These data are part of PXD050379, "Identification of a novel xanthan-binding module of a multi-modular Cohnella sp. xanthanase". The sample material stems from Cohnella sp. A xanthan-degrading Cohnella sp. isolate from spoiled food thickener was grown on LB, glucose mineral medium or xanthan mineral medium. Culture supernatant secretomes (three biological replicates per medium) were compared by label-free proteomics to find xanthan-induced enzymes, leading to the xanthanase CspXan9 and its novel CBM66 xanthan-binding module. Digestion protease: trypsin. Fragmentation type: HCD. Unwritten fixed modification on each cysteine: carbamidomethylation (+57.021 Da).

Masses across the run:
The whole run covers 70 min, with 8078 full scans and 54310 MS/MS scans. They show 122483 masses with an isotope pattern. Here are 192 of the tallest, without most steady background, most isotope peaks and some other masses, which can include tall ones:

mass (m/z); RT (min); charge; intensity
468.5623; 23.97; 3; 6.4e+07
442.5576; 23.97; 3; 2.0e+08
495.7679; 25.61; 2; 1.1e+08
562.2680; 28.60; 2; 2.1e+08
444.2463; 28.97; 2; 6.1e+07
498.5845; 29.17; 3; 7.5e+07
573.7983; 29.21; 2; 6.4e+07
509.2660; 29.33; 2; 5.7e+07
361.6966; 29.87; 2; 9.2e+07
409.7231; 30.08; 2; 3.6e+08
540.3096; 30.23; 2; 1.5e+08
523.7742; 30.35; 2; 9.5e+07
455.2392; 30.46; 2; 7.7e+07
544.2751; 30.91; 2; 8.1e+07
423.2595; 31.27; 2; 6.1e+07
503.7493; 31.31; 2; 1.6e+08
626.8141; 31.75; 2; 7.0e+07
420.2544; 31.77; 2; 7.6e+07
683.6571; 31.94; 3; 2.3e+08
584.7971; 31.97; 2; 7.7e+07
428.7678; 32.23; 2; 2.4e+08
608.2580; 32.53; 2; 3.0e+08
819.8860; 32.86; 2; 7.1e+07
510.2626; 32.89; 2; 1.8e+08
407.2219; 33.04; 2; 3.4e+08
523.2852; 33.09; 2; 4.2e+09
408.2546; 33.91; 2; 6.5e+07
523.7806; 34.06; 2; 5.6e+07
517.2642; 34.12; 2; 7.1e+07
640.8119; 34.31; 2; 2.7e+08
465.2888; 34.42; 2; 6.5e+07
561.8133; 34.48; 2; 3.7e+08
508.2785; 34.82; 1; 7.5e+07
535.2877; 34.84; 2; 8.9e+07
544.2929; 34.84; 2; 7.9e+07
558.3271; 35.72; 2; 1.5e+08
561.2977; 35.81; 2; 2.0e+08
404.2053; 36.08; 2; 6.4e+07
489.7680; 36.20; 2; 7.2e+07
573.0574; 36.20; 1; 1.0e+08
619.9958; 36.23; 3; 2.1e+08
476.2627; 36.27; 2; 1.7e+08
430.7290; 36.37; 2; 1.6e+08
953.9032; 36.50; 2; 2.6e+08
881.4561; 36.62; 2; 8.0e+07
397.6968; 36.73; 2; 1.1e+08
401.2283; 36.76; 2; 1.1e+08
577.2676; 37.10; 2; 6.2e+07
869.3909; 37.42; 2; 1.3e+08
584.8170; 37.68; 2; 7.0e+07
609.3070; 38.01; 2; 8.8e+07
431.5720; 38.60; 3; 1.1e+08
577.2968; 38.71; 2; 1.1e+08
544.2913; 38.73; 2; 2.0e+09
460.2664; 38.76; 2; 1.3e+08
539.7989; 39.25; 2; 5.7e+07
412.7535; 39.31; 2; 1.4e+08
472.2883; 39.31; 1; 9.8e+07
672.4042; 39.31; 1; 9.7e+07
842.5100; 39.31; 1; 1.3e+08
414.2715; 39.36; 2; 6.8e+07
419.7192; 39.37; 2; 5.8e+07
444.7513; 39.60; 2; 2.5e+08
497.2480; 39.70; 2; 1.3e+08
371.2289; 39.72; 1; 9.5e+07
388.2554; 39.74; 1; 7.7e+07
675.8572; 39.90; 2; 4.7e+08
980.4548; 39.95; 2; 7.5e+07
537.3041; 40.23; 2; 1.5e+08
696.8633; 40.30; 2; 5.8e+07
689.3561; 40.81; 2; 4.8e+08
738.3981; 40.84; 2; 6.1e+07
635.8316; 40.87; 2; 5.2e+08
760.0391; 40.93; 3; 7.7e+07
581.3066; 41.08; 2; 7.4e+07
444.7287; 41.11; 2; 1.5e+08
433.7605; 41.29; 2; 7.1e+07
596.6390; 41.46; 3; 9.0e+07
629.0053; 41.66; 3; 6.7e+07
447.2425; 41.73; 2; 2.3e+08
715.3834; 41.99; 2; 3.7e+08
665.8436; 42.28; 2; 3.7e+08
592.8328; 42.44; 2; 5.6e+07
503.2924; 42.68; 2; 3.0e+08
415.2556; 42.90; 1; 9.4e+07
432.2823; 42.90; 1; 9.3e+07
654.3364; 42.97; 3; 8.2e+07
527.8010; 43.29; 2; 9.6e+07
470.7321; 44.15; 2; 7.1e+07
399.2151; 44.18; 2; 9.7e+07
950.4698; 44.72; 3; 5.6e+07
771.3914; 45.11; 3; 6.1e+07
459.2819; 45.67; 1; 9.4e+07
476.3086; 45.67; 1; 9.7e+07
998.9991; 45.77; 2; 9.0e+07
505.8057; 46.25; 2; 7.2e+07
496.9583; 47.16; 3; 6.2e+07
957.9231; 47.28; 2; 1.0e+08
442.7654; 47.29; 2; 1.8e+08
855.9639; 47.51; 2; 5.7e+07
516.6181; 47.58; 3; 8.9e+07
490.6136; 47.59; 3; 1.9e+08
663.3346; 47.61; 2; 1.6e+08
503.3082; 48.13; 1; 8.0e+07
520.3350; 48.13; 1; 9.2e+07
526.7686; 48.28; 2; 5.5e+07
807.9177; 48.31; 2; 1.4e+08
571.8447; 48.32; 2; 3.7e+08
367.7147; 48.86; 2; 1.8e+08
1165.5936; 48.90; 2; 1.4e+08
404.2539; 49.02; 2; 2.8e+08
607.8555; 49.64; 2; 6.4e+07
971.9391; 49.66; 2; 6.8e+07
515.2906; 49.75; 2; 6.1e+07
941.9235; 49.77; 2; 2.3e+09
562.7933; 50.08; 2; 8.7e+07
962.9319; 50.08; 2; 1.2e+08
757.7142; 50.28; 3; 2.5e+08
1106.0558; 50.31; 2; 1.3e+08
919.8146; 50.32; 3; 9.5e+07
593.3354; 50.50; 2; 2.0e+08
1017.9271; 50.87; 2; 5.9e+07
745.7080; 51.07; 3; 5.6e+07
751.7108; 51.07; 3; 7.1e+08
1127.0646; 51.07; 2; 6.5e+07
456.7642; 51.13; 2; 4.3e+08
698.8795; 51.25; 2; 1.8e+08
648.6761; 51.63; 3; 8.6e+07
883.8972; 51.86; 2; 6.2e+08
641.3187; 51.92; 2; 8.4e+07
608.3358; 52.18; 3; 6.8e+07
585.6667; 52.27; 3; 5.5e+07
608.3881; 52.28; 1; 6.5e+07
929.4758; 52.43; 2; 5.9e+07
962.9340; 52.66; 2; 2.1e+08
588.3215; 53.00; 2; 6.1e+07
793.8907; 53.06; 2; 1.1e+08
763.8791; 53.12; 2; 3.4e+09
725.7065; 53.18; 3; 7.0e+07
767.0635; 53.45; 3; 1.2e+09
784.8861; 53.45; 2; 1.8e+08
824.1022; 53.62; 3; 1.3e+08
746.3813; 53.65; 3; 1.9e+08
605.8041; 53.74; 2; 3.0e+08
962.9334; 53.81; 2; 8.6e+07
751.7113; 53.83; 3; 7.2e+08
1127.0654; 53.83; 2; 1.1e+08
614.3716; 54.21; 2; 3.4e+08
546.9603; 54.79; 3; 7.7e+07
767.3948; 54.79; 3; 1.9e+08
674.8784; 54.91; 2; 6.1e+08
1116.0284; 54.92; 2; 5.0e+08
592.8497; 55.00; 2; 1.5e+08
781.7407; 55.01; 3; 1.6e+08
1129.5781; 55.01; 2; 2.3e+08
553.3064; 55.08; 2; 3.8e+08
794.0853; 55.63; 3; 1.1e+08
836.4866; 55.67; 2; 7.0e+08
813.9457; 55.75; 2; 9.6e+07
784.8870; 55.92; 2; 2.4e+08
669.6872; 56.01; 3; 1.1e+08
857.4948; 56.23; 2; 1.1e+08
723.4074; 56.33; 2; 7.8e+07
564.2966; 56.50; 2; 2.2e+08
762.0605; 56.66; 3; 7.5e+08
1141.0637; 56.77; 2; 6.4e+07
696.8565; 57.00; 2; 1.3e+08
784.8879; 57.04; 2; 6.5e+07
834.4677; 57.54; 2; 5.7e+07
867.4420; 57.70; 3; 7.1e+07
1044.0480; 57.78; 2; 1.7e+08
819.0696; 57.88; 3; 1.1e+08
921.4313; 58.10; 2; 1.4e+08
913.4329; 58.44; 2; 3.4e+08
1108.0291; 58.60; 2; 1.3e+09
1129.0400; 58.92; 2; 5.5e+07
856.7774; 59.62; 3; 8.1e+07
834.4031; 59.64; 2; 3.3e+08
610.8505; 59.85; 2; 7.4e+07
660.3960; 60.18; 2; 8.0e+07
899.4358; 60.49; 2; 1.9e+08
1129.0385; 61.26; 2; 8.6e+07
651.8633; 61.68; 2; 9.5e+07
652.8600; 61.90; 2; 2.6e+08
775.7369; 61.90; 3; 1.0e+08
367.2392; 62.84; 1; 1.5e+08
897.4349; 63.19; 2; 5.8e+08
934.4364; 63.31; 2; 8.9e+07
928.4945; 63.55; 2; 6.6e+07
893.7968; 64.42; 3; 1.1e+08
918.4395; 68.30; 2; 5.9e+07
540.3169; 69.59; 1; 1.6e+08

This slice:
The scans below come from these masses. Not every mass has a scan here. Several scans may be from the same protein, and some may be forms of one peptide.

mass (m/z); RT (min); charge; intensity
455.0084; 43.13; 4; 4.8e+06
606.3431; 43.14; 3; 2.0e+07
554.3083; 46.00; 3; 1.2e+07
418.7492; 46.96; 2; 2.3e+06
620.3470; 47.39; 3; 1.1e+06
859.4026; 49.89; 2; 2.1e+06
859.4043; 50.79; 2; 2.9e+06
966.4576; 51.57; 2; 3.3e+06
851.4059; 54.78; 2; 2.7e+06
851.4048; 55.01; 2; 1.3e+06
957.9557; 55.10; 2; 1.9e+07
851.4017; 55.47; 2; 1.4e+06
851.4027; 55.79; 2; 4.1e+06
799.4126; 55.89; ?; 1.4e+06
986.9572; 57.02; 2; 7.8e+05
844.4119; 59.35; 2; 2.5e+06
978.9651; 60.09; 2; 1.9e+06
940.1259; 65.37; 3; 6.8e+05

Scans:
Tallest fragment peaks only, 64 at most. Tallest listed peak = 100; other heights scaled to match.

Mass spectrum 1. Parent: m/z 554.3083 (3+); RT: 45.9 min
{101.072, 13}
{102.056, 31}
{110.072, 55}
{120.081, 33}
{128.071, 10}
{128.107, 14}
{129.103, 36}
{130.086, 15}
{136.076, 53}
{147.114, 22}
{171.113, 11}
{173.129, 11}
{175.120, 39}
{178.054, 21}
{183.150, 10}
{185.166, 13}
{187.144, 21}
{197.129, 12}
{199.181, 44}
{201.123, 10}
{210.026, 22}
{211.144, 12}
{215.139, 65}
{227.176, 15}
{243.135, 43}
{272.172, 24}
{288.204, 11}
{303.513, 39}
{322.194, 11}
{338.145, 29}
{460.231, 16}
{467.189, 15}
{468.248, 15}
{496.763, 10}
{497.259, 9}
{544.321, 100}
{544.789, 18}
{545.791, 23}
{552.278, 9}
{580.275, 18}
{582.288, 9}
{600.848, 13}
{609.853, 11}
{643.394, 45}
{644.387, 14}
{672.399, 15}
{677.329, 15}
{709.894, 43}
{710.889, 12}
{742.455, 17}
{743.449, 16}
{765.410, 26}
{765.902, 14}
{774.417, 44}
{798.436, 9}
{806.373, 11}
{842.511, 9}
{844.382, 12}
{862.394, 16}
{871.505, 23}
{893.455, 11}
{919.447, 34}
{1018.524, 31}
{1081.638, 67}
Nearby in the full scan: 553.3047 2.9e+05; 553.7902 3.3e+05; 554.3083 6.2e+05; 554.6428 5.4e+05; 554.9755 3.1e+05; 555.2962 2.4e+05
Suggested sequence: IEAEHPIEVVGAQLR (prob. 99%)
Source protein: Ketol-acid reductoisomerase (NADP(+)) (ilvC, A0ABT6TK08, Cohnella hashimotonis)
Fragment assignments: Imm-Q 101.072, Imm-E 102.056, Imm-H 110.072, y1+ 175.120, internal PI-CO 183.150, internal PI 211.144, a2+ 215.139, b2+ 243.135, y2+ 288.204, internal AEH 338.145, b8++ 460.231, internal EAEH 467.189, y5+ 544.321, a5+ 552.278, b5+ 580.275, y11-H2O++ 600.848, y11++ 609.853, y6+ 643.394, b6+ 677.329, y13++ 709.894, y7+ 742.455, y14-H2O++ 765.410, y14-NH3++ 765.902, y14++ 774.417, y8+ 871.505, b8+ 919.447, b9+ 1018.524, y10+ 1081.638

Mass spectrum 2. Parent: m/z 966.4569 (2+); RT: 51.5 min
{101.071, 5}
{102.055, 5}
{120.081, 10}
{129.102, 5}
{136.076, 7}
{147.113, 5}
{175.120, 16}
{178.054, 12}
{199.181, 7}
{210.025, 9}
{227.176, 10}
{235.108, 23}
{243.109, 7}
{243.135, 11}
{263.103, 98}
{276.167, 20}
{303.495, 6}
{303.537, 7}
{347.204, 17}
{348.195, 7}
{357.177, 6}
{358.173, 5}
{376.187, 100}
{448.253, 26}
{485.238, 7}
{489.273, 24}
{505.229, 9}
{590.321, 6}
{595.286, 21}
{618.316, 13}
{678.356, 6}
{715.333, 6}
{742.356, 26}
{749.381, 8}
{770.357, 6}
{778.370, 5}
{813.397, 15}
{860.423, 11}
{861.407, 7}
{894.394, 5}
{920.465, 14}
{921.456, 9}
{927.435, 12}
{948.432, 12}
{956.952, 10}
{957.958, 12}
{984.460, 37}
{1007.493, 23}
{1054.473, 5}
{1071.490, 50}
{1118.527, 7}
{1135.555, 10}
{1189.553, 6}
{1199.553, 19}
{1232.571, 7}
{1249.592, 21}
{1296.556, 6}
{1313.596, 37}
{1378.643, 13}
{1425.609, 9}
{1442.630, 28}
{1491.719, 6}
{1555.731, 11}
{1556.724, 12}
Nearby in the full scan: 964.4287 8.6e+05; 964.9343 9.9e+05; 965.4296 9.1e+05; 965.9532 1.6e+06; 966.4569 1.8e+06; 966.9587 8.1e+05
Suggested sequence: DFILENQSGNAFM[Oxidation]TATR as its M+1 isotope (prob. 99%)
Source protein: Ketol-acid reductoisomerase (NADP(+)) (ilvC, A0ABT6TK08, Cohnella hashimotonis)
Fragment assignments: Imm-Q 101.071, Imm-E 102.055, Imm-F 120.081, y1+ 175.120, internal IL-CO 199.181, internal IL 227.176, a2+ 235.108, internal NQ 243.109, internal LE 243.135, b2+ 263.103, y2+ 276.167, y3+ 347.204, a3+ 348.195, internal LEN 357.177, b3-H2O+ 358.173, b3+ 376.187, y4+ 448.253, internal LENQ 485.238, b4+ 489.273, a5+ 590.321, y5+ 595.286, b5+ 618.316, y6-CH4SO+ 678.356, b6-NH3+ 715.333, y6+ 742.356, y14++ 778.370, y7+ 813.397, b7+ 860.423, y9-CH4SO+ 920.465, y8+ 927.435, parent-H2O++ 956.952, y9+ 984.460, y10-CH4SO+ 1007.493, y10-NH3+ 1054.473, y10+ 1071.490, b10+ 1118.527, y11-CH4SO+ 1135.555, b11+ 1189.553, y11+ 1199.553, y12-CH4SO+ 1249.592, y12-NH3+ 1296.556, y12+ 1313.596, y13-CH4SO+ 1378.643, y13-NH3+ 1425.609, y13+ 1442.630, y14-CH4SO+ 1491.719, y14+ 1555.731, y14+ M+1 1556.724

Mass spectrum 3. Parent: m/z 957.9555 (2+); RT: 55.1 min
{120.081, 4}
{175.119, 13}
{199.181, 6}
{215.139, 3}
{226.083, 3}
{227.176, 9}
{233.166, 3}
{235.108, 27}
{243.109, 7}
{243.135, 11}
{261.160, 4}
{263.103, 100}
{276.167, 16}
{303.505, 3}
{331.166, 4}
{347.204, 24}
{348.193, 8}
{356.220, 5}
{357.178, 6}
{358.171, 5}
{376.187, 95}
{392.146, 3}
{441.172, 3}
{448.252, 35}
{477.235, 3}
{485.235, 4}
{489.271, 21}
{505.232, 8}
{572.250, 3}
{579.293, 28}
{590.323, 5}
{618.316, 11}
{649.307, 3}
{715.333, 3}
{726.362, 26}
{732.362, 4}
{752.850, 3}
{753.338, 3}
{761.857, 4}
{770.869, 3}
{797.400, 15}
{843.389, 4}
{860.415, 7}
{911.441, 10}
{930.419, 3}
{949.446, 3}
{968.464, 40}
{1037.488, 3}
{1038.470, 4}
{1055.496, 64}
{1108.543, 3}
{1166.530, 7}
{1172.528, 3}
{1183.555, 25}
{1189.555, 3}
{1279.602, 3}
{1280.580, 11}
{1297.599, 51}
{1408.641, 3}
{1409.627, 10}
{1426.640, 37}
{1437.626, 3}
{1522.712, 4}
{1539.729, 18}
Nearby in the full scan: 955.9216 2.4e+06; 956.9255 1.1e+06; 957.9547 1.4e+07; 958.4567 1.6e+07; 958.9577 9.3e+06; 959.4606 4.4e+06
Suggested sequence: DFILENQSGNAFMTATR (prob. 99%)
Source protein: Ketol-acid reductoisomerase (NADP(+)) (ilvC, A0ABT6TK08, Cohnella hashimotonis)
Fragment assignments: Imm-F 120.081, y1+ 175.119, internal IL-CO 199.181, internal LE-CO 215.139, internal IL 227.176, internal FI-CO 233.166, a2+ 235.108, internal NQ 243.109, internal LE 243.135, internal FI 261.160, b2+ 263.103, y2+ 276.167, y3+ 347.204, a3+ 348.193, internal ILE 356.220, internal LEN 357.178, b3+ 376.187, y4+ 448.252, internal LENQ 485.235, b4+ 489.271, y5+ 579.293, a5+ 590.323, b5+ 618.316, y12++ 649.307, b6-NH3+ 715.333, y6+ 726.362, b6+ 732.362, y14-NH3++ 761.857, y7+ 797.400, b7-NH3+ 843.389, b7+ 860.415, y8+ 911.441, b8-NH3+ 930.419, parent-NH3++ 949.446, y9+ 968.464, y10-H2O+ 1037.488, y10-NH3+ 1038.470, y10+ 1055.496, y11-NH3+ 1166.530, b11-NH3+ 1172.528, y11+ 1183.555, b11+ 1189.555, y12-NH3+ 1280.580, y12+ 1297.599, y13-H2O+ 1408.641, y13-NH3+ 1409.627, y13+ 1426.640, y14+ 1539.729

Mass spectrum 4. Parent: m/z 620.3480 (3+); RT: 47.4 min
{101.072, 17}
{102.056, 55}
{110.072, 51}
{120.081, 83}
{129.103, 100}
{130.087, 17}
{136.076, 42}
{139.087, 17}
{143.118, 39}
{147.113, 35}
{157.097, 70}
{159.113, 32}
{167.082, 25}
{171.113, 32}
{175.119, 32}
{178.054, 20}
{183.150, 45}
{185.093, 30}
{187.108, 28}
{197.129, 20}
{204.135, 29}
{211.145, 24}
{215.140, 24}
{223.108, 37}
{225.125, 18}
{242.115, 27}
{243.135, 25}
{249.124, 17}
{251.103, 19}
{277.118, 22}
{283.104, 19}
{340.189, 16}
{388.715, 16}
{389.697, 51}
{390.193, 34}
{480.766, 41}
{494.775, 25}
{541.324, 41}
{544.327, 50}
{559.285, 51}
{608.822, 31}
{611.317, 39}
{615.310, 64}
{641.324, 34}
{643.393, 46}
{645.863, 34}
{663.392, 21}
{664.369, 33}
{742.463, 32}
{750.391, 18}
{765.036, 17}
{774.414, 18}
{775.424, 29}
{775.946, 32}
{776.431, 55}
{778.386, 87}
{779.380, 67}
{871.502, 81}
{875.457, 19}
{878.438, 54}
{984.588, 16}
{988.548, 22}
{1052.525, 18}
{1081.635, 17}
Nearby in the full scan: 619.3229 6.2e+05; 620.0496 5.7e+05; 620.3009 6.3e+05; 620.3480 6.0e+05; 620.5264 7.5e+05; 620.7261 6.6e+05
Against scan 1, this peptide measures about 198.12 Da heavier. Recurring here: that scan's y1+, y5+, y6+, y7+, y8+, y10+ and y14++. Shifted by that mass, divided by the ion's charge: scan 1's b5+ to 778.386 (b6+ here), b8++ to 559.285 (b9++ here).
Suggested sequence: [Acetyl]-RIEAEHPIEVVGAQLR (prob. 75%) or none of these (prob. 25%)
Source protein: Ketol-acid reductoisomerase (NADP(+)) (ilvC, A0ABT6TK08, Cohnella hashimotonis), if the peptide is right
Fragment assignments: Imm-Q 101.072, Imm-E 102.056, Imm-H 110.072, y1+ 175.119, internal PIE 340.189, b6++ 389.697, y10++ 541.324, y5+ 544.327, b9++ 559.285, b10++ 608.822, b5+ 641.324, y6+ 643.393, y7+ 742.463, a6+ 750.391, y14++ 774.414, b6+ 778.386, y8+ 871.502, y9+ 984.588, y10+ 1081.635

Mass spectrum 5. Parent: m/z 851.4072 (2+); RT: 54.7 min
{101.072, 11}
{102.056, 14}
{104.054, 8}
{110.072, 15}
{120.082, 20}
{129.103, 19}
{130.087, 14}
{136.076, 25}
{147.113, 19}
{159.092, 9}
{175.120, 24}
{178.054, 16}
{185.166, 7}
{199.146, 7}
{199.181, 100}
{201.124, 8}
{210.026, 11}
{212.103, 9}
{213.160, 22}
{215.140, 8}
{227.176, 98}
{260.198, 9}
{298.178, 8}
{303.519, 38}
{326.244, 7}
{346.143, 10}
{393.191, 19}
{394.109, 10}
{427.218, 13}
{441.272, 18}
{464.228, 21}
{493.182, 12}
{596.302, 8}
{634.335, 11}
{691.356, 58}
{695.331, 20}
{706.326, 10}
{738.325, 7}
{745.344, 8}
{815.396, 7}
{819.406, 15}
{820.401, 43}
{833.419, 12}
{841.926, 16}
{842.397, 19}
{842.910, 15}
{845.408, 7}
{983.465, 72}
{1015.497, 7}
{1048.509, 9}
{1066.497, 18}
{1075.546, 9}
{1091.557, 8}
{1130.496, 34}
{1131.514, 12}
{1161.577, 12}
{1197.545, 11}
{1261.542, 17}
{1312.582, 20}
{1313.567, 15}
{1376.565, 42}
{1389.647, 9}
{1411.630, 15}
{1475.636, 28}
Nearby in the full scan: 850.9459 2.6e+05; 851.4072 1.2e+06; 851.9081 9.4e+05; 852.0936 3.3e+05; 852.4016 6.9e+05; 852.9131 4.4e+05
Suggested sequence: LIVDMM[Oxidation]YEGGLASMR (prob. 99%)
Source protein: Ketol-acid reductoisomerase (NADP(+)) (ilvC, A0ABT6TK08, Cohnella hashimotonis)
Fragment assignments: Imm-E 102.056, Imm-M 104.054, Imm-Y 136.076, y1+ 175.120, internal IV-CO 185.166, a2+ 199.181, internal IV 213.160, b2+ 227.176, b3+ 326.244, internal VDM 346.143, y3+ 393.191, internal DMM[Oxidation] 394.109, b4+ 441.272, y4+ 464.228, internal VDMM[Oxidation] 493.182, y6+ 634.335, y7+ 691.356, y13-CH4SO++ 706.326, y13++ 738.325, parent-CH4SO++ 819.406, y8+ 820.401, parent-H2O++ 842.397, y9+ 983.465, y10-CH4SO+ 1066.497, y10+ 1130.496, y11-CH4SO+ 1197.545, y11+ 1261.542, y12+ 1376.565, y13-CH4SO+ 1411.630, y13+ 1475.636

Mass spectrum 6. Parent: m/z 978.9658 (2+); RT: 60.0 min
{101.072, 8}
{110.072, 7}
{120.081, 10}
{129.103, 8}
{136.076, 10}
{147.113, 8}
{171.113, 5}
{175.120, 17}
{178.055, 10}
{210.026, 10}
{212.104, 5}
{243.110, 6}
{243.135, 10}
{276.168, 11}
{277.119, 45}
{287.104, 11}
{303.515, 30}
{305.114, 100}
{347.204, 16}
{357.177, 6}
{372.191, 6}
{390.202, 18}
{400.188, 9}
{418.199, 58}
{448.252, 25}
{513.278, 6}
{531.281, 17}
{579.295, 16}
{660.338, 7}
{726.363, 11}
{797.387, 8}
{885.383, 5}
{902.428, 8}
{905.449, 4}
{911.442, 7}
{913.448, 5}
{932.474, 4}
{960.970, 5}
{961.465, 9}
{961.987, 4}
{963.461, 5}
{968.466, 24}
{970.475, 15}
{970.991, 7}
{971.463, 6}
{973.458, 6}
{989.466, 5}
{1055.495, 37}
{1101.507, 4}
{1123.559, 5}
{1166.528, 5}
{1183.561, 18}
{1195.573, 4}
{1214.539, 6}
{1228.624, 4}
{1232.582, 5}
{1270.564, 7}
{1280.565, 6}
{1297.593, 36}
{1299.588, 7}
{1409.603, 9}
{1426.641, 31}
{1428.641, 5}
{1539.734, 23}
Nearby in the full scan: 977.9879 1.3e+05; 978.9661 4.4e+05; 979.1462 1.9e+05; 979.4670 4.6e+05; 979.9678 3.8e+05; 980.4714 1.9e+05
Against scan 3, this peptide measures about 42.02 Da heavier. The peaks in common include scan 3's y6+, y8+, y9+, y10+, y11+, y12+, y13+ and y14+. Moved by the same mass: scan 3's b3+ to 418.199, b4+ to 531.281, b7+ to 902.428.
Suggested sequence: [Acetyl]-DFILENQSGNAFMTATR (prob. 60%) or none of these (prob. 40%)
Source protein: Ketol-acid reductoisomerase (NADP(+)) (ilvC, A0ABT6TK08, Cohnella hashimotonis), if the peptide is right
Fragment assignments: Imm-Q 101.072, Imm-F 120.081, y1+ 175.120, internal NQ 243.110, internal LE 243.135, y2+ 276.168, a2+ 277.119, b2-H2O+ 287.104, b2+ 305.114, y3+ 347.204, internal LEN 357.177, a3+ 390.202, b3-H2O+ 400.188, b3+ 418.199, y4+ 448.252, b4-H2O+ 513.278, b4+ 531.281, y5+ 579.295, y6+ 726.363, b7+ 902.428, y8+ 911.442, a8+ 961.465, y9+ 968.466, b8+ 989.466, y10+ 1055.495, y11-NH3+ 1166.528, y11+ 1183.561, b11-NH3+ 1214.539, y12-NH3+ 1280.565, y12+ 1297.593, y13+ 1426.641, y14+ 1539.734

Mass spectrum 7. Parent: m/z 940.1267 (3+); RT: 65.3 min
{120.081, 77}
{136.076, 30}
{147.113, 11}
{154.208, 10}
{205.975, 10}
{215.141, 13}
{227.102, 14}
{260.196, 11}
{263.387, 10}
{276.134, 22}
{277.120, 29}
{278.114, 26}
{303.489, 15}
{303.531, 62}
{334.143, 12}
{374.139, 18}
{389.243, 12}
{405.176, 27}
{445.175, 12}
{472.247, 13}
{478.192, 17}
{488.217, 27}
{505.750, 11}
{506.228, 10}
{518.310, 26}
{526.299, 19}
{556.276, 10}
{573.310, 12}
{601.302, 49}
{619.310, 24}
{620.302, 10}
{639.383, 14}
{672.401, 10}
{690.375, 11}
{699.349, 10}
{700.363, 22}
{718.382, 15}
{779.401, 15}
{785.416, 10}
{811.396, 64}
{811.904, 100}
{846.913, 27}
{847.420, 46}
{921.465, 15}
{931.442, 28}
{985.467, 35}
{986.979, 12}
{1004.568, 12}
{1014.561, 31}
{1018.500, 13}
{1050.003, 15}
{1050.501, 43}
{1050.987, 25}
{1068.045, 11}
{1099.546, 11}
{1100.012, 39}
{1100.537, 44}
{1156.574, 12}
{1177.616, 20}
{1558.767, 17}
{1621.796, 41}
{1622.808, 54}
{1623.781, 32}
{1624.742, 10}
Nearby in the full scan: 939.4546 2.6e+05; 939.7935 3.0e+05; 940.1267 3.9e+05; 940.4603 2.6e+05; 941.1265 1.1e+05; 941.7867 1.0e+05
Suggested sequence: AGFETLVEGGYAPEM[Oxidation]AYFEVLHELK as its M+2 isotope (prob. 95%)
Source protein: Ketol-acid reductoisomerase (NADP(+)) (ilvC, A0ABT6TK08, Cohnella hashimotonis)
Fragment assignments: Imm-F 120.081, Imm-Y 136.076, y1+ 147.113, internal TL 215.141, internal PE 227.102, y2+ 260.196, b3+ 276.134, internal FE 277.120, internal GGY 278.114, internal PEM[Oxidation] 374.139, y3+ 389.243, b4+ 405.176, internal APEM[Oxidation] 445.175, b5-H2O+ 488.217, b5+ 506.228, y4+ 526.299, b6-H2O+ 601.302, b6+ 619.310, y5+ 639.383, b7-H2O+ 700.363, b7+ 718.382, y13-CH4SO++ 779.401, y13++ 811.396, y13++ M+1 811.904, y14++ 846.913, b8+ 847.420, y17++ 985.467, y8+ 1014.561, y18++ 1050.003, y18++ M+1 1050.501, y19++ 1099.546, y9+ 1177.616, y13+ 1621.796, y13+ M+1 1622.808

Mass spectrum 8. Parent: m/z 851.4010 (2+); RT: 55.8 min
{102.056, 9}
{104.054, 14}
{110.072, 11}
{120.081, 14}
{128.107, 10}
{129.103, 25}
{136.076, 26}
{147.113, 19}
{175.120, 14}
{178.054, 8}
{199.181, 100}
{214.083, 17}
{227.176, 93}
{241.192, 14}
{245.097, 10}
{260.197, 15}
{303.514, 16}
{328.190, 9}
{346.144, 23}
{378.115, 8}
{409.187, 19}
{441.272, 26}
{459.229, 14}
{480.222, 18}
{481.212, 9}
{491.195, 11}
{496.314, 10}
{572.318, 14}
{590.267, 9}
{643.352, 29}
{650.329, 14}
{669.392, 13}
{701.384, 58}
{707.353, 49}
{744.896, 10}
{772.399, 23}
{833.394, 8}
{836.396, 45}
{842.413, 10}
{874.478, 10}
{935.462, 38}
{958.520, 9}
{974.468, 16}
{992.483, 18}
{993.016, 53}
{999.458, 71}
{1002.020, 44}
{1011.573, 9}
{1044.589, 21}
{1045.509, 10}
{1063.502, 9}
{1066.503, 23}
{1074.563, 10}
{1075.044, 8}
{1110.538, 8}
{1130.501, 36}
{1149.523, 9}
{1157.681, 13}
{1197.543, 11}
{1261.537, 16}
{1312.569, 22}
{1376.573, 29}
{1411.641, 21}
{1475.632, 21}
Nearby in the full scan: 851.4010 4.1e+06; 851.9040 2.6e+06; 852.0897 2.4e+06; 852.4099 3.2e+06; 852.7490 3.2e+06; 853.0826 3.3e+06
The same precursor as scan 5. A modification may sit on another residue here, which would move the fragments between the two sites. Recurring here: scan 5's b2+, b4+, y1+, y10+, y11+, y12+ and y13+.
Suggested sequence: LIVDMMYEGGLASM[Oxidation]R (prob. 90%)
Source protein: Ketol-acid reductoisomerase (NADP(+)) (ilvC, A0ABT6TK08, Cohnella hashimotonis)
Fragment assignments: Imm-E 102.056, Imm-M 104.054, Imm-Y 136.076, y1+ 175.120, a2+ 199.181, b2+ 227.176, internal IVD 328.190, internal VDM 346.144, internal DMM 378.115, y3+ 409.187, b4+ 441.272, internal IVDM 459.229, y4+ 480.222, b5+ 572.318, y7-CH4SO+ 643.352, y6+ 650.329, y7+ 707.353, y8-CH4SO+ 772.399, y8+ 836.396, parent-H2O++ 842.413, y9-CH4SO+ 935.462, y9+ 999.458, y10-CH4SO+ 1066.503, y10+ 1130.501, y11-CH4SO+ 1197.543, y11+ 1261.537, y12-CH4SO+ 1312.569, y12+ 1376.573, y13-CH4SO+ 1411.641, y13+ 1475.632

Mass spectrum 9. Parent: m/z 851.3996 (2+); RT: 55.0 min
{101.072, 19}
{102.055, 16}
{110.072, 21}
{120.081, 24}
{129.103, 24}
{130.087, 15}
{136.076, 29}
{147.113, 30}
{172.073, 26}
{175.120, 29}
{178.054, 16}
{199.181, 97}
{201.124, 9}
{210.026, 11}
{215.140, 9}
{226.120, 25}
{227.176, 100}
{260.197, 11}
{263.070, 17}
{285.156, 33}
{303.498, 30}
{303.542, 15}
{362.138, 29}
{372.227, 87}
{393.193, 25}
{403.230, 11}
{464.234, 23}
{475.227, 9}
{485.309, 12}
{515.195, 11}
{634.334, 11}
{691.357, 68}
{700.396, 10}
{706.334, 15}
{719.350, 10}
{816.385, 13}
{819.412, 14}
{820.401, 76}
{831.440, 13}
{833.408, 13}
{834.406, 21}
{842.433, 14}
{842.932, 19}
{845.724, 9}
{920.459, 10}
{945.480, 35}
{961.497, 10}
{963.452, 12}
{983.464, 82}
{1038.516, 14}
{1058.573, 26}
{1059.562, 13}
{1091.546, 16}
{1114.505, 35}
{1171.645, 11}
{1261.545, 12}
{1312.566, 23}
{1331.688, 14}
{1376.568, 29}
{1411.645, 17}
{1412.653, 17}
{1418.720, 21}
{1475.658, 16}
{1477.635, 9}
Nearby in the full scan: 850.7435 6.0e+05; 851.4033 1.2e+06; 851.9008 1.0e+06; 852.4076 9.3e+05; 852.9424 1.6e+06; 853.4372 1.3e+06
Same precursor as scan 8. A modification may sit on another residue here, which would move the fragments between the two sites. Shared peaks include that scan's b2+, y1+, y11+ and y12+.
Suggested sequence: LIVDM[Oxidation]MYEGGLASMR (prob. 85%) or none of these (prob. 15%)
Source protein: Ketol-acid reductoisomerase (NADP(+)) (ilvC, A0ABT6TK08, Cohnella hashimotonis)
Fragment assignments: Imm-E 102.055, Imm-Y 136.076, y1+ 175.120, a2+ 199.181, b2+ 227.176, internal DM[Oxidation] 263.070, internal VDM[Oxidation] 362.138, y3+ 393.193, y4+ 464.234, y6+ 634.334, y7+ 691.357, b6+ 719.350, parent-CH4SO++ 819.412, y8+ 820.401, y9+ 983.464, y10+ 1114.505, y11+ 1261.545, y12-CH4SO+ 1312.566, y12+ 1376.568, y13-CH4SO+ 1411.645, y13-CH4SO+ M+1 1412.653

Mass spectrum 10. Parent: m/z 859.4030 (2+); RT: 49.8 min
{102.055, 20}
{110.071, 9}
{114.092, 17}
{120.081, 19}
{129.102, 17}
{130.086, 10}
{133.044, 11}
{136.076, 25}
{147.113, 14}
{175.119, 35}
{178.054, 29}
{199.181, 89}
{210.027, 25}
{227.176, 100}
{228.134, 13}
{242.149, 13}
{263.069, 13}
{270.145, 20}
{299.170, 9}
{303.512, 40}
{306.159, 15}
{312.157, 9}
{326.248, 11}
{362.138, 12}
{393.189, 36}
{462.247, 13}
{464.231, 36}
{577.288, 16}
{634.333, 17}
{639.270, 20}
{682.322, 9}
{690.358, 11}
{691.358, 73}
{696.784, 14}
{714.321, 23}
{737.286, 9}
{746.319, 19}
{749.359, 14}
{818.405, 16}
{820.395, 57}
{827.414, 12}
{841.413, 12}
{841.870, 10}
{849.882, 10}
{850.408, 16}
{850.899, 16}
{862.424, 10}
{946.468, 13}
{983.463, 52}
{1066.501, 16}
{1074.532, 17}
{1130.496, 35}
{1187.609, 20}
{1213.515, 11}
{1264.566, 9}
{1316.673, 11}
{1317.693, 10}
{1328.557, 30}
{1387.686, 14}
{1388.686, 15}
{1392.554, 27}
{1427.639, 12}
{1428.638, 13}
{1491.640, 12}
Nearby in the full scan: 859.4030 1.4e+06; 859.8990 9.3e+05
Relative to scan 5, the neutral mass is about 15.99 Da heavier. Shared peaks include that scan's y1+, y3+, y4+, y6+, y7+, y8+, y9+ and y10+. Moved by the same mass, divided by the ion's charge: scan 5's y12+ to 1392.554, y13+ to 1491.640, y13++ to 746.319.
Suggested sequence: LIVDM[Oxidation]M[Oxidation]YEGGLASMR (prob. 99%)
Source protein: Ketol-acid reductoisomerase (NADP(+)) (ilvC, A0ABT6TK08, Cohnella hashimotonis)
Fragment assignments: Imm-E 102.055, Imm-Y 136.076, y1+ 175.119, a2+ 199.181, b2+ 227.176, internal GGL 228.134, internal GLA 242.149, internal DM[Oxidation] 263.069, internal GGLA 299.170, y2+ 306.159, b3+ 326.248, internal VDM[Oxidation] 362.138, y3+ 393.189, y4+ 464.231, y6+ 634.333, y11++ 639.270, y7+ 691.358, y12++ 696.784, y13-CH4SO++ 714.321, y13++ 746.319, y8+ 820.395, parent-H2O++ 850.408, parent-NH3++ 850.899, y9+ 983.463, y10-CH4SO+ 1066.501, y10+ 1130.496, y12-CH4SO+ 1328.557, y12+ 1392.554, y13-CH4SO+ 1427.639, y13-CH4SO+ M+1 1428.638, y13+ 1491.640

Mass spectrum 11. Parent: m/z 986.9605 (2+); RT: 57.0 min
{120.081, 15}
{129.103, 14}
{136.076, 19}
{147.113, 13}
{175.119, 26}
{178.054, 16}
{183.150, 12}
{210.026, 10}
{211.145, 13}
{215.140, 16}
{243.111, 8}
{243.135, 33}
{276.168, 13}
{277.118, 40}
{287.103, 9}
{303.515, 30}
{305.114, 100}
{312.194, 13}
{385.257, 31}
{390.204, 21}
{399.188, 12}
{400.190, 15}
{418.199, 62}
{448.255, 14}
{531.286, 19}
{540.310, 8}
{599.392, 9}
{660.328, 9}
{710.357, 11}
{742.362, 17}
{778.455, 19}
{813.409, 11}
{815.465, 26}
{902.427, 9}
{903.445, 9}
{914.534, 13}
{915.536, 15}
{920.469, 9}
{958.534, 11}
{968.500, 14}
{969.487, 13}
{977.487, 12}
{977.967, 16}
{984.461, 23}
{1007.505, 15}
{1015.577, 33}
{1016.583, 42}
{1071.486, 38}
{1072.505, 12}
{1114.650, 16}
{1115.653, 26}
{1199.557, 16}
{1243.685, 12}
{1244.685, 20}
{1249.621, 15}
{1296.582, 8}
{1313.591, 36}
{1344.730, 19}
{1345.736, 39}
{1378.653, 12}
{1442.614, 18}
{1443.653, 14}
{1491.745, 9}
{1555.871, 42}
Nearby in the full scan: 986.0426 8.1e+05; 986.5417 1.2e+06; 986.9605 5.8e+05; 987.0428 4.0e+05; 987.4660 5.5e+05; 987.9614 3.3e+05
Compared with scan 3, this peptide measures about 58.01 Da heavier. The peaks in common include scan 3's y1+, y2+ and y4+.
Suggested sequence: [Acetyl]-DFILENQSGNAFM[Oxidation]TATR (prob. 75%) or none of these (prob. 25%)
Source protein: Ketol-acid reductoisomerase (NADP(+)) (ilvC, A0ABT6TK08, Cohnella hashimotonis), if the peptide is right
Fragment assignments: Imm-F 120.081, y1+ 175.119, internal LE-CO 215.140, internal NQ 243.111, internal LE 243.135, y2+ 276.168, a2+ 277.118, b2-H2O+ 287.103, b2+ 305.114, a3+ 390.204, b3-H2O+ 400.190, b3+ 418.199, y4+ 448.255, b4+ 531.286, b5+ 660.328, y6+ 742.362, b7+ 902.427, parent-H2O++ 977.967, y9+ 984.461, y10+ 1071.486, y11+ 1199.557, y12-NH3+ 1296.582, y12+ 1313.591, b12+ 1378.653, y13+ 1442.614

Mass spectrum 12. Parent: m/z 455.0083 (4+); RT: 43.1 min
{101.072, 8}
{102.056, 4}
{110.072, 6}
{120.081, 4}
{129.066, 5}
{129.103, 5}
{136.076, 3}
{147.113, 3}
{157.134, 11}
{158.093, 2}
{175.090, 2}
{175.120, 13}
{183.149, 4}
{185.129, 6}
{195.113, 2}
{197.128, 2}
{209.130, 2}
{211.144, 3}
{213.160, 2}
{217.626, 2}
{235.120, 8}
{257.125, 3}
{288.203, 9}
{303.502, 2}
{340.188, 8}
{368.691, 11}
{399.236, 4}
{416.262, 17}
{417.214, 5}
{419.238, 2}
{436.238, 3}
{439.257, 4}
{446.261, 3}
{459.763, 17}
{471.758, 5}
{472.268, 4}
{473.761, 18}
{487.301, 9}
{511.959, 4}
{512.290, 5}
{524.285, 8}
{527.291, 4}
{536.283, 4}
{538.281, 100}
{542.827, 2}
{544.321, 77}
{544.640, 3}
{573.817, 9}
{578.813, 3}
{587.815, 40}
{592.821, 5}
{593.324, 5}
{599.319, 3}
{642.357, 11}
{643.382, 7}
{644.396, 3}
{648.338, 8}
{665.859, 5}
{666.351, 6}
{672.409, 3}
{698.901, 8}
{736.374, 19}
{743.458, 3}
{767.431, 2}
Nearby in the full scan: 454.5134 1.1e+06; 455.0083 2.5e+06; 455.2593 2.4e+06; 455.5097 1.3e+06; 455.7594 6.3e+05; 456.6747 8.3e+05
Against scan 1, the neutral mass is about 156.10 Da heavier. The peaks in common include that scan's y1+, y2+ and y5+. Shifted by that mass, divided by the ion's charge: that scan's b2+ to 399.236 (b3+ here), b5+ to 736.374 (b6+ here), b8++ to 538.281 (b9++ here).
Suggested sequence: RIEAEHPIEVVGAQLR (prob. 99%)
Source protein: Ketol-acid reductoisomerase (NADP(+)) (ilvC, A0ABT6TK08, Cohnella hashimotonis)
Fragment assignments: Imm-Q 101.072, Imm-E 102.056, Imm-H 110.072, internal GA 129.066, y1-NH3+ 158.093, y1+ 175.120, internal PI-CO 183.149, internal PI 211.144, internal HP 235.120, internal GAQ 257.125, y2+ 288.203, internal PIE 340.188, b6++ 368.691, b3+ 399.236, y3+ 416.262, b7++ 417.214, internal PIEV 439.257, b8++ 473.761, y4+ 487.301, y5-NH3+ 527.291, b9++ 538.281, y5+ 544.321, b10-H2O++ 578.813, b10++ 587.815, b5+ 599.319, b12++ 665.859, b6+ 736.374

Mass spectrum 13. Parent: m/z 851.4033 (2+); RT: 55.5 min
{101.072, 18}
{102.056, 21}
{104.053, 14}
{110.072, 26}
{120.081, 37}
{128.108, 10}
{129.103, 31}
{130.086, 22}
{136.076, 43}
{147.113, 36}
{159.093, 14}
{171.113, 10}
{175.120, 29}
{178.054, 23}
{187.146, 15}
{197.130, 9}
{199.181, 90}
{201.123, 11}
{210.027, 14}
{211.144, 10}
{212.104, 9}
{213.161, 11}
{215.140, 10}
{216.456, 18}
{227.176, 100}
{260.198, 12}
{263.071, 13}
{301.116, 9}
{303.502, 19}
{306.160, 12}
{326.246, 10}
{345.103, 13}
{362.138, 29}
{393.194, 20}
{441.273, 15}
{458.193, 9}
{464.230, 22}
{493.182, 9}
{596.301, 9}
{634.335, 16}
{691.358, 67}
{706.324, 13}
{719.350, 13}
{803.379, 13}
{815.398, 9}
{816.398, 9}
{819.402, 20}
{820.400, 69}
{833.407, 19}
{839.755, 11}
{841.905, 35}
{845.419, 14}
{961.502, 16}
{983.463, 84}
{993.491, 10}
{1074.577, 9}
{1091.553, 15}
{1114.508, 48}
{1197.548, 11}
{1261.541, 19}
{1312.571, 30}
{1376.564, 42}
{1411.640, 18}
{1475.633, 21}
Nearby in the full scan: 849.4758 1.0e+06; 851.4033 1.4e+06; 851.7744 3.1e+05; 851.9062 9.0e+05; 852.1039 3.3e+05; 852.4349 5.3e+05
The same precursor as scan 8 and at about the same time. A modification may sit on another residue here, which would move the fragments between the two sites. Recurring here: that scan's b2+, b4+, y1+, y11+, y12+ and y13+.
Suggested sequence: LIVDM[Oxidation]MYEGGLASMR (prob. 95%)
Source protein: Ketol-acid reductoisomerase (NADP(+)) (ilvC, A0ABT6TK08, Cohnella hashimotonis)
Fragment assignments: Imm-E 102.056, Imm-M 104.053, Imm-Y 136.076, internal GL 171.113, y1+ 175.120, a2+ 199.181, internal IV 213.161, b2+ 227.176, internal DM[Oxidation] 263.071, y2+ 306.160, b3+ 326.246, internal VDM[Oxidation] 362.138, y3+ 393.194, b4+ 441.273, y4+ 464.230, internal VDM[Oxidation]M 493.182, y6+ 634.335, y7+ 691.358, b6+ 719.350, y8-NH3+ 803.379, parent-CH4SO++ 819.402, y8+ 820.400, y9+ 983.463, y10+ 1114.508, y11-CH4SO+ 1197.548, y11+ 1261.541, y12-CH4SO+ 1312.571, y12+ 1376.564, y13-CH4SO+ 1411.640, y13+ 1475.633

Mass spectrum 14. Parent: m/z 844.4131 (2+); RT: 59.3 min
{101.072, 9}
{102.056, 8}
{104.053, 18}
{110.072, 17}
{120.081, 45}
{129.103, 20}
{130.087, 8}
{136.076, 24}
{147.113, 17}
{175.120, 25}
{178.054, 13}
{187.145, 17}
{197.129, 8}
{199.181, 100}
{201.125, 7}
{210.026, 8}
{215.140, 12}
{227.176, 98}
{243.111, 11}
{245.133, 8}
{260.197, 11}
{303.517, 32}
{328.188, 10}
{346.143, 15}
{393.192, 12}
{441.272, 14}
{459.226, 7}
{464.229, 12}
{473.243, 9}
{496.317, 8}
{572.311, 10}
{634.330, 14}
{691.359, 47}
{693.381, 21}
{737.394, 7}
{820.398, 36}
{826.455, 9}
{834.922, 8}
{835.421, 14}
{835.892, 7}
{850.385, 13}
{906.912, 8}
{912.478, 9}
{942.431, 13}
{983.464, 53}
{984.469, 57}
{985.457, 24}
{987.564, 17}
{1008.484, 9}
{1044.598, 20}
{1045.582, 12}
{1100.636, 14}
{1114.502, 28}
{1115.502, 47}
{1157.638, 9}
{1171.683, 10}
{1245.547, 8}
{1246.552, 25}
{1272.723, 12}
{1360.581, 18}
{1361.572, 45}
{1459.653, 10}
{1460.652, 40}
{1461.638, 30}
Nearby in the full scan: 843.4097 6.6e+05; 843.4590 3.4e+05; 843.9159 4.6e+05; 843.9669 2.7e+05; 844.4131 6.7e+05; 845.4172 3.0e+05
Suggested sequence: LIVDMMYEGGLASMR as its M+2 isotope (prob. 99%)
Source protein: Ketol-acid reductoisomerase (NADP(+)) (ilvC, A0ABT6TK08, Cohnella hashimotonis)
Fragment assignments: Imm-E 102.056, Imm-M 104.053, Imm-Y 136.076, y1+ 175.120, a2+ 199.181, b2+ 227.176, internal IVD 328.188, internal VDM 346.143, y3+ 393.192, b4+ 441.272, internal IVDM 459.226, y4+ 464.229, b5+ 572.311, y6+ 634.330, y7+ 691.359, y8+ 820.398, y9+ 983.464, y9+ M+1 984.469, y10+ 1114.502, y10+ M+1 1115.502, y11+ 1245.547, y11+ M+1 1246.552, y12+ 1360.581, y13+ 1459.653, y13+ M+1 1460.652

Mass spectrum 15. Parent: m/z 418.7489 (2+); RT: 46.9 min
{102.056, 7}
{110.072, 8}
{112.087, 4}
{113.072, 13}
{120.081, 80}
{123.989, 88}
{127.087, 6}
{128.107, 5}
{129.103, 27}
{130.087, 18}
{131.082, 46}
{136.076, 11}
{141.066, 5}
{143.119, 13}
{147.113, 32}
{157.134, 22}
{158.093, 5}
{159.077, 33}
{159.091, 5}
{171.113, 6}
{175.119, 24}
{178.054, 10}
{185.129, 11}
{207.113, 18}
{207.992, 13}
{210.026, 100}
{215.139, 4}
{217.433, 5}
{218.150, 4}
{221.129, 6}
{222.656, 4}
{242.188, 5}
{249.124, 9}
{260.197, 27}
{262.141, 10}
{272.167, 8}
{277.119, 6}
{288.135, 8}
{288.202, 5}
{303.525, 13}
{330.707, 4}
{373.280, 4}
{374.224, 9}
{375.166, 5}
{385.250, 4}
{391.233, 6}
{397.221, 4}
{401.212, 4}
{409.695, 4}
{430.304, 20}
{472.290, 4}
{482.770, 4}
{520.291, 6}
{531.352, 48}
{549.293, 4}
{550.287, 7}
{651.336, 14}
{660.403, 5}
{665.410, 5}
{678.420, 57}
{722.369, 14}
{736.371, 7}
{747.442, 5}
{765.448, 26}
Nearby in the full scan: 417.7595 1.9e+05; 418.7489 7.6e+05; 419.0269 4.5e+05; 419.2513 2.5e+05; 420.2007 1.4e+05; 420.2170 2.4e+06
Suggested sequence: ASFTGILK (prob. 99%)
Source protein: NADPH-dependent FMN reductase (ssuE, A0ABT6TD39, Cohnella hashimotonis)
Fragment assignments: Imm-F 120.081, y1-H2O+ 129.103, y1-NH3+ 130.087, a2+ 131.082, b2-H2O+ 141.066, internal GI-CO 143.119, y1+ 147.113, b2+ 159.077, internal GI 171.113, internal FT-CO 221.129, y2-H2O+ 242.188, internal FT 249.124, y2+ 260.197, b3-H2O+ 288.135, y6-H2O++ 330.707, y3+ 373.280, y7-H2O++ 374.224, y4+ 430.304, y5+ 531.352, y6-H2O+ 660.403, y6+ 678.420, y7-H2O+ 747.442, y7+ 765.448

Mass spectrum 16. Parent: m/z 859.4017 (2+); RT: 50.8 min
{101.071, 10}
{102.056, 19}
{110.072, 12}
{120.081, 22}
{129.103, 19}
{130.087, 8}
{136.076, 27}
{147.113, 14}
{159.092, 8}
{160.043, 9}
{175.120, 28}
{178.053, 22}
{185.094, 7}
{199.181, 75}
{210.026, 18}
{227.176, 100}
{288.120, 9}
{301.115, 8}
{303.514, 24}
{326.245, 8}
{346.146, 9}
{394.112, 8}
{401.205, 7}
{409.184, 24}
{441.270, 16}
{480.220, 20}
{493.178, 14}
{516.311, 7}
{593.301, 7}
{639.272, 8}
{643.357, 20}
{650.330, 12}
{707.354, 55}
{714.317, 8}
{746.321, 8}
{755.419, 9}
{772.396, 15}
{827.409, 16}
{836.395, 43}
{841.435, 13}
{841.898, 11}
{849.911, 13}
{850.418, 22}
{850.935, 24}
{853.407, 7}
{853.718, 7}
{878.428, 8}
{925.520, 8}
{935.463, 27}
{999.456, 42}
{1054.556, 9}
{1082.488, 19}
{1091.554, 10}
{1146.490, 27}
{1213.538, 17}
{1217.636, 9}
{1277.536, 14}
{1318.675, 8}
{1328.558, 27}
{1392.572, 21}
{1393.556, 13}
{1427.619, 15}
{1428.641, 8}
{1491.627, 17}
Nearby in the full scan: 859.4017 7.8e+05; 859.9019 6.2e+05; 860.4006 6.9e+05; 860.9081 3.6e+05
The same precursor as scan 10. A modification may sit on another residue here, which would move the fragments between the two sites. The peaks in common include scan 10's b2+, b3+, y1+, y11++, y12+, y13+ and y13++.
Suggested sequence: LIVDMM[Oxidation]YEGGLASM[Oxidation]R (prob. 99%)
Source protein: Ketol-acid reductoisomerase (NADP(+)) (ilvC, A0ABT6TK08, Cohnella hashimotonis)
Fragment assignments: Imm-E 102.056, Imm-Y 136.076, y1+ 175.120, a2+ 199.181, b2+ 227.176, b3+ 326.245, internal VDM 346.146, internal DMM[Oxidation] 394.112, y3+ 409.184, b4+ 441.270, y4+ 480.220, internal VDMM[Oxidation] 493.178, y5+ 593.301, y11++ 639.272, y7-CH4SO+ 643.357, y6+ 650.330, y7+ 707.354, y13-CH4SO++ 714.317, y13++ 746.321, y8-CH4SO+ 772.396, parent-CH4SO++ 827.409, y8+ 836.395, y9-CH4SO+ 935.463, y9+ 999.456, y10+ 1146.490, y11-CH4SO+ 1213.538, y11+ 1277.536, y12-CH4SO+ 1328.558, y12+ 1392.572, y13+ 1491.627

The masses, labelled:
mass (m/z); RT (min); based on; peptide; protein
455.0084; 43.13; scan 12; RIEAEHPIEVVGAQLR; ilvC
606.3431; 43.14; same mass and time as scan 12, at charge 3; RIEAEHPIEVVGAQLR; ilvC
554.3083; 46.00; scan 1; IEAEHPIEVVGAQLR; ilvC
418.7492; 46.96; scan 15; ASFTGILK; ssuE
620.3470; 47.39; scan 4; [Acetyl]-RIEAEHPIEVVGAQLR (uncertain); ilvC, if the peptide is right
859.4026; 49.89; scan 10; LIVDM[Oxidation]M[Oxidation]YEGGLASMR; ilvC
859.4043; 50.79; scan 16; LIVDMM[Oxidation]YEGGLASM[Oxidation]R; ilvC
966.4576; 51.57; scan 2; DFILENQSGNAFM[Oxidation]TATR as its M+1 isotope; ilvC
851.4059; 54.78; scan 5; LIVDMM[Oxidation]YEGGLASMR; ilvC
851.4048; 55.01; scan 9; LIVDM[Oxidation]MYEGGLASMR; ilvC
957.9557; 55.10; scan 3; DFILENQSGNAFMTATR; ilvC
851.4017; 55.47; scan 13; LIVDM[Oxidation]MYEGGLASMR; ilvC
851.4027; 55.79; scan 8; LIVDMMYEGGLASM[Oxidation]R; ilvC
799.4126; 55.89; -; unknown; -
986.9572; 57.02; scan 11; [Acetyl]-DFILENQSGNAFM[Oxidation]TATR (uncertain); ilvC, if the peptide is right
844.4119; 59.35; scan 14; LIVDMMYEGGLASMR as its M+2 isotope; ilvC
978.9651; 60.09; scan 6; [Acetyl]-DFILENQSGNAFMTATR (uncertain); ilvC, if the peptide is right
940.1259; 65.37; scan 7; AGFETLVEGGYAPEM[Oxidation]AYFEVLHELK as its M+2 isotope; ilvC

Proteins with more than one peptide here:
- Scans 1, 2, 3, 5, 7, 8, 9, 10, 12, 13, 14 and 16: 5 peptides of Ketol-acid reductoisomerase (NADP(+)) (ilvC, A0ABT6TK08, Cohnella hashimotonis). These scans cover residues 209-248 and 290-322 of its 330 residues. Scans 4, 6 and 11 may belong here too.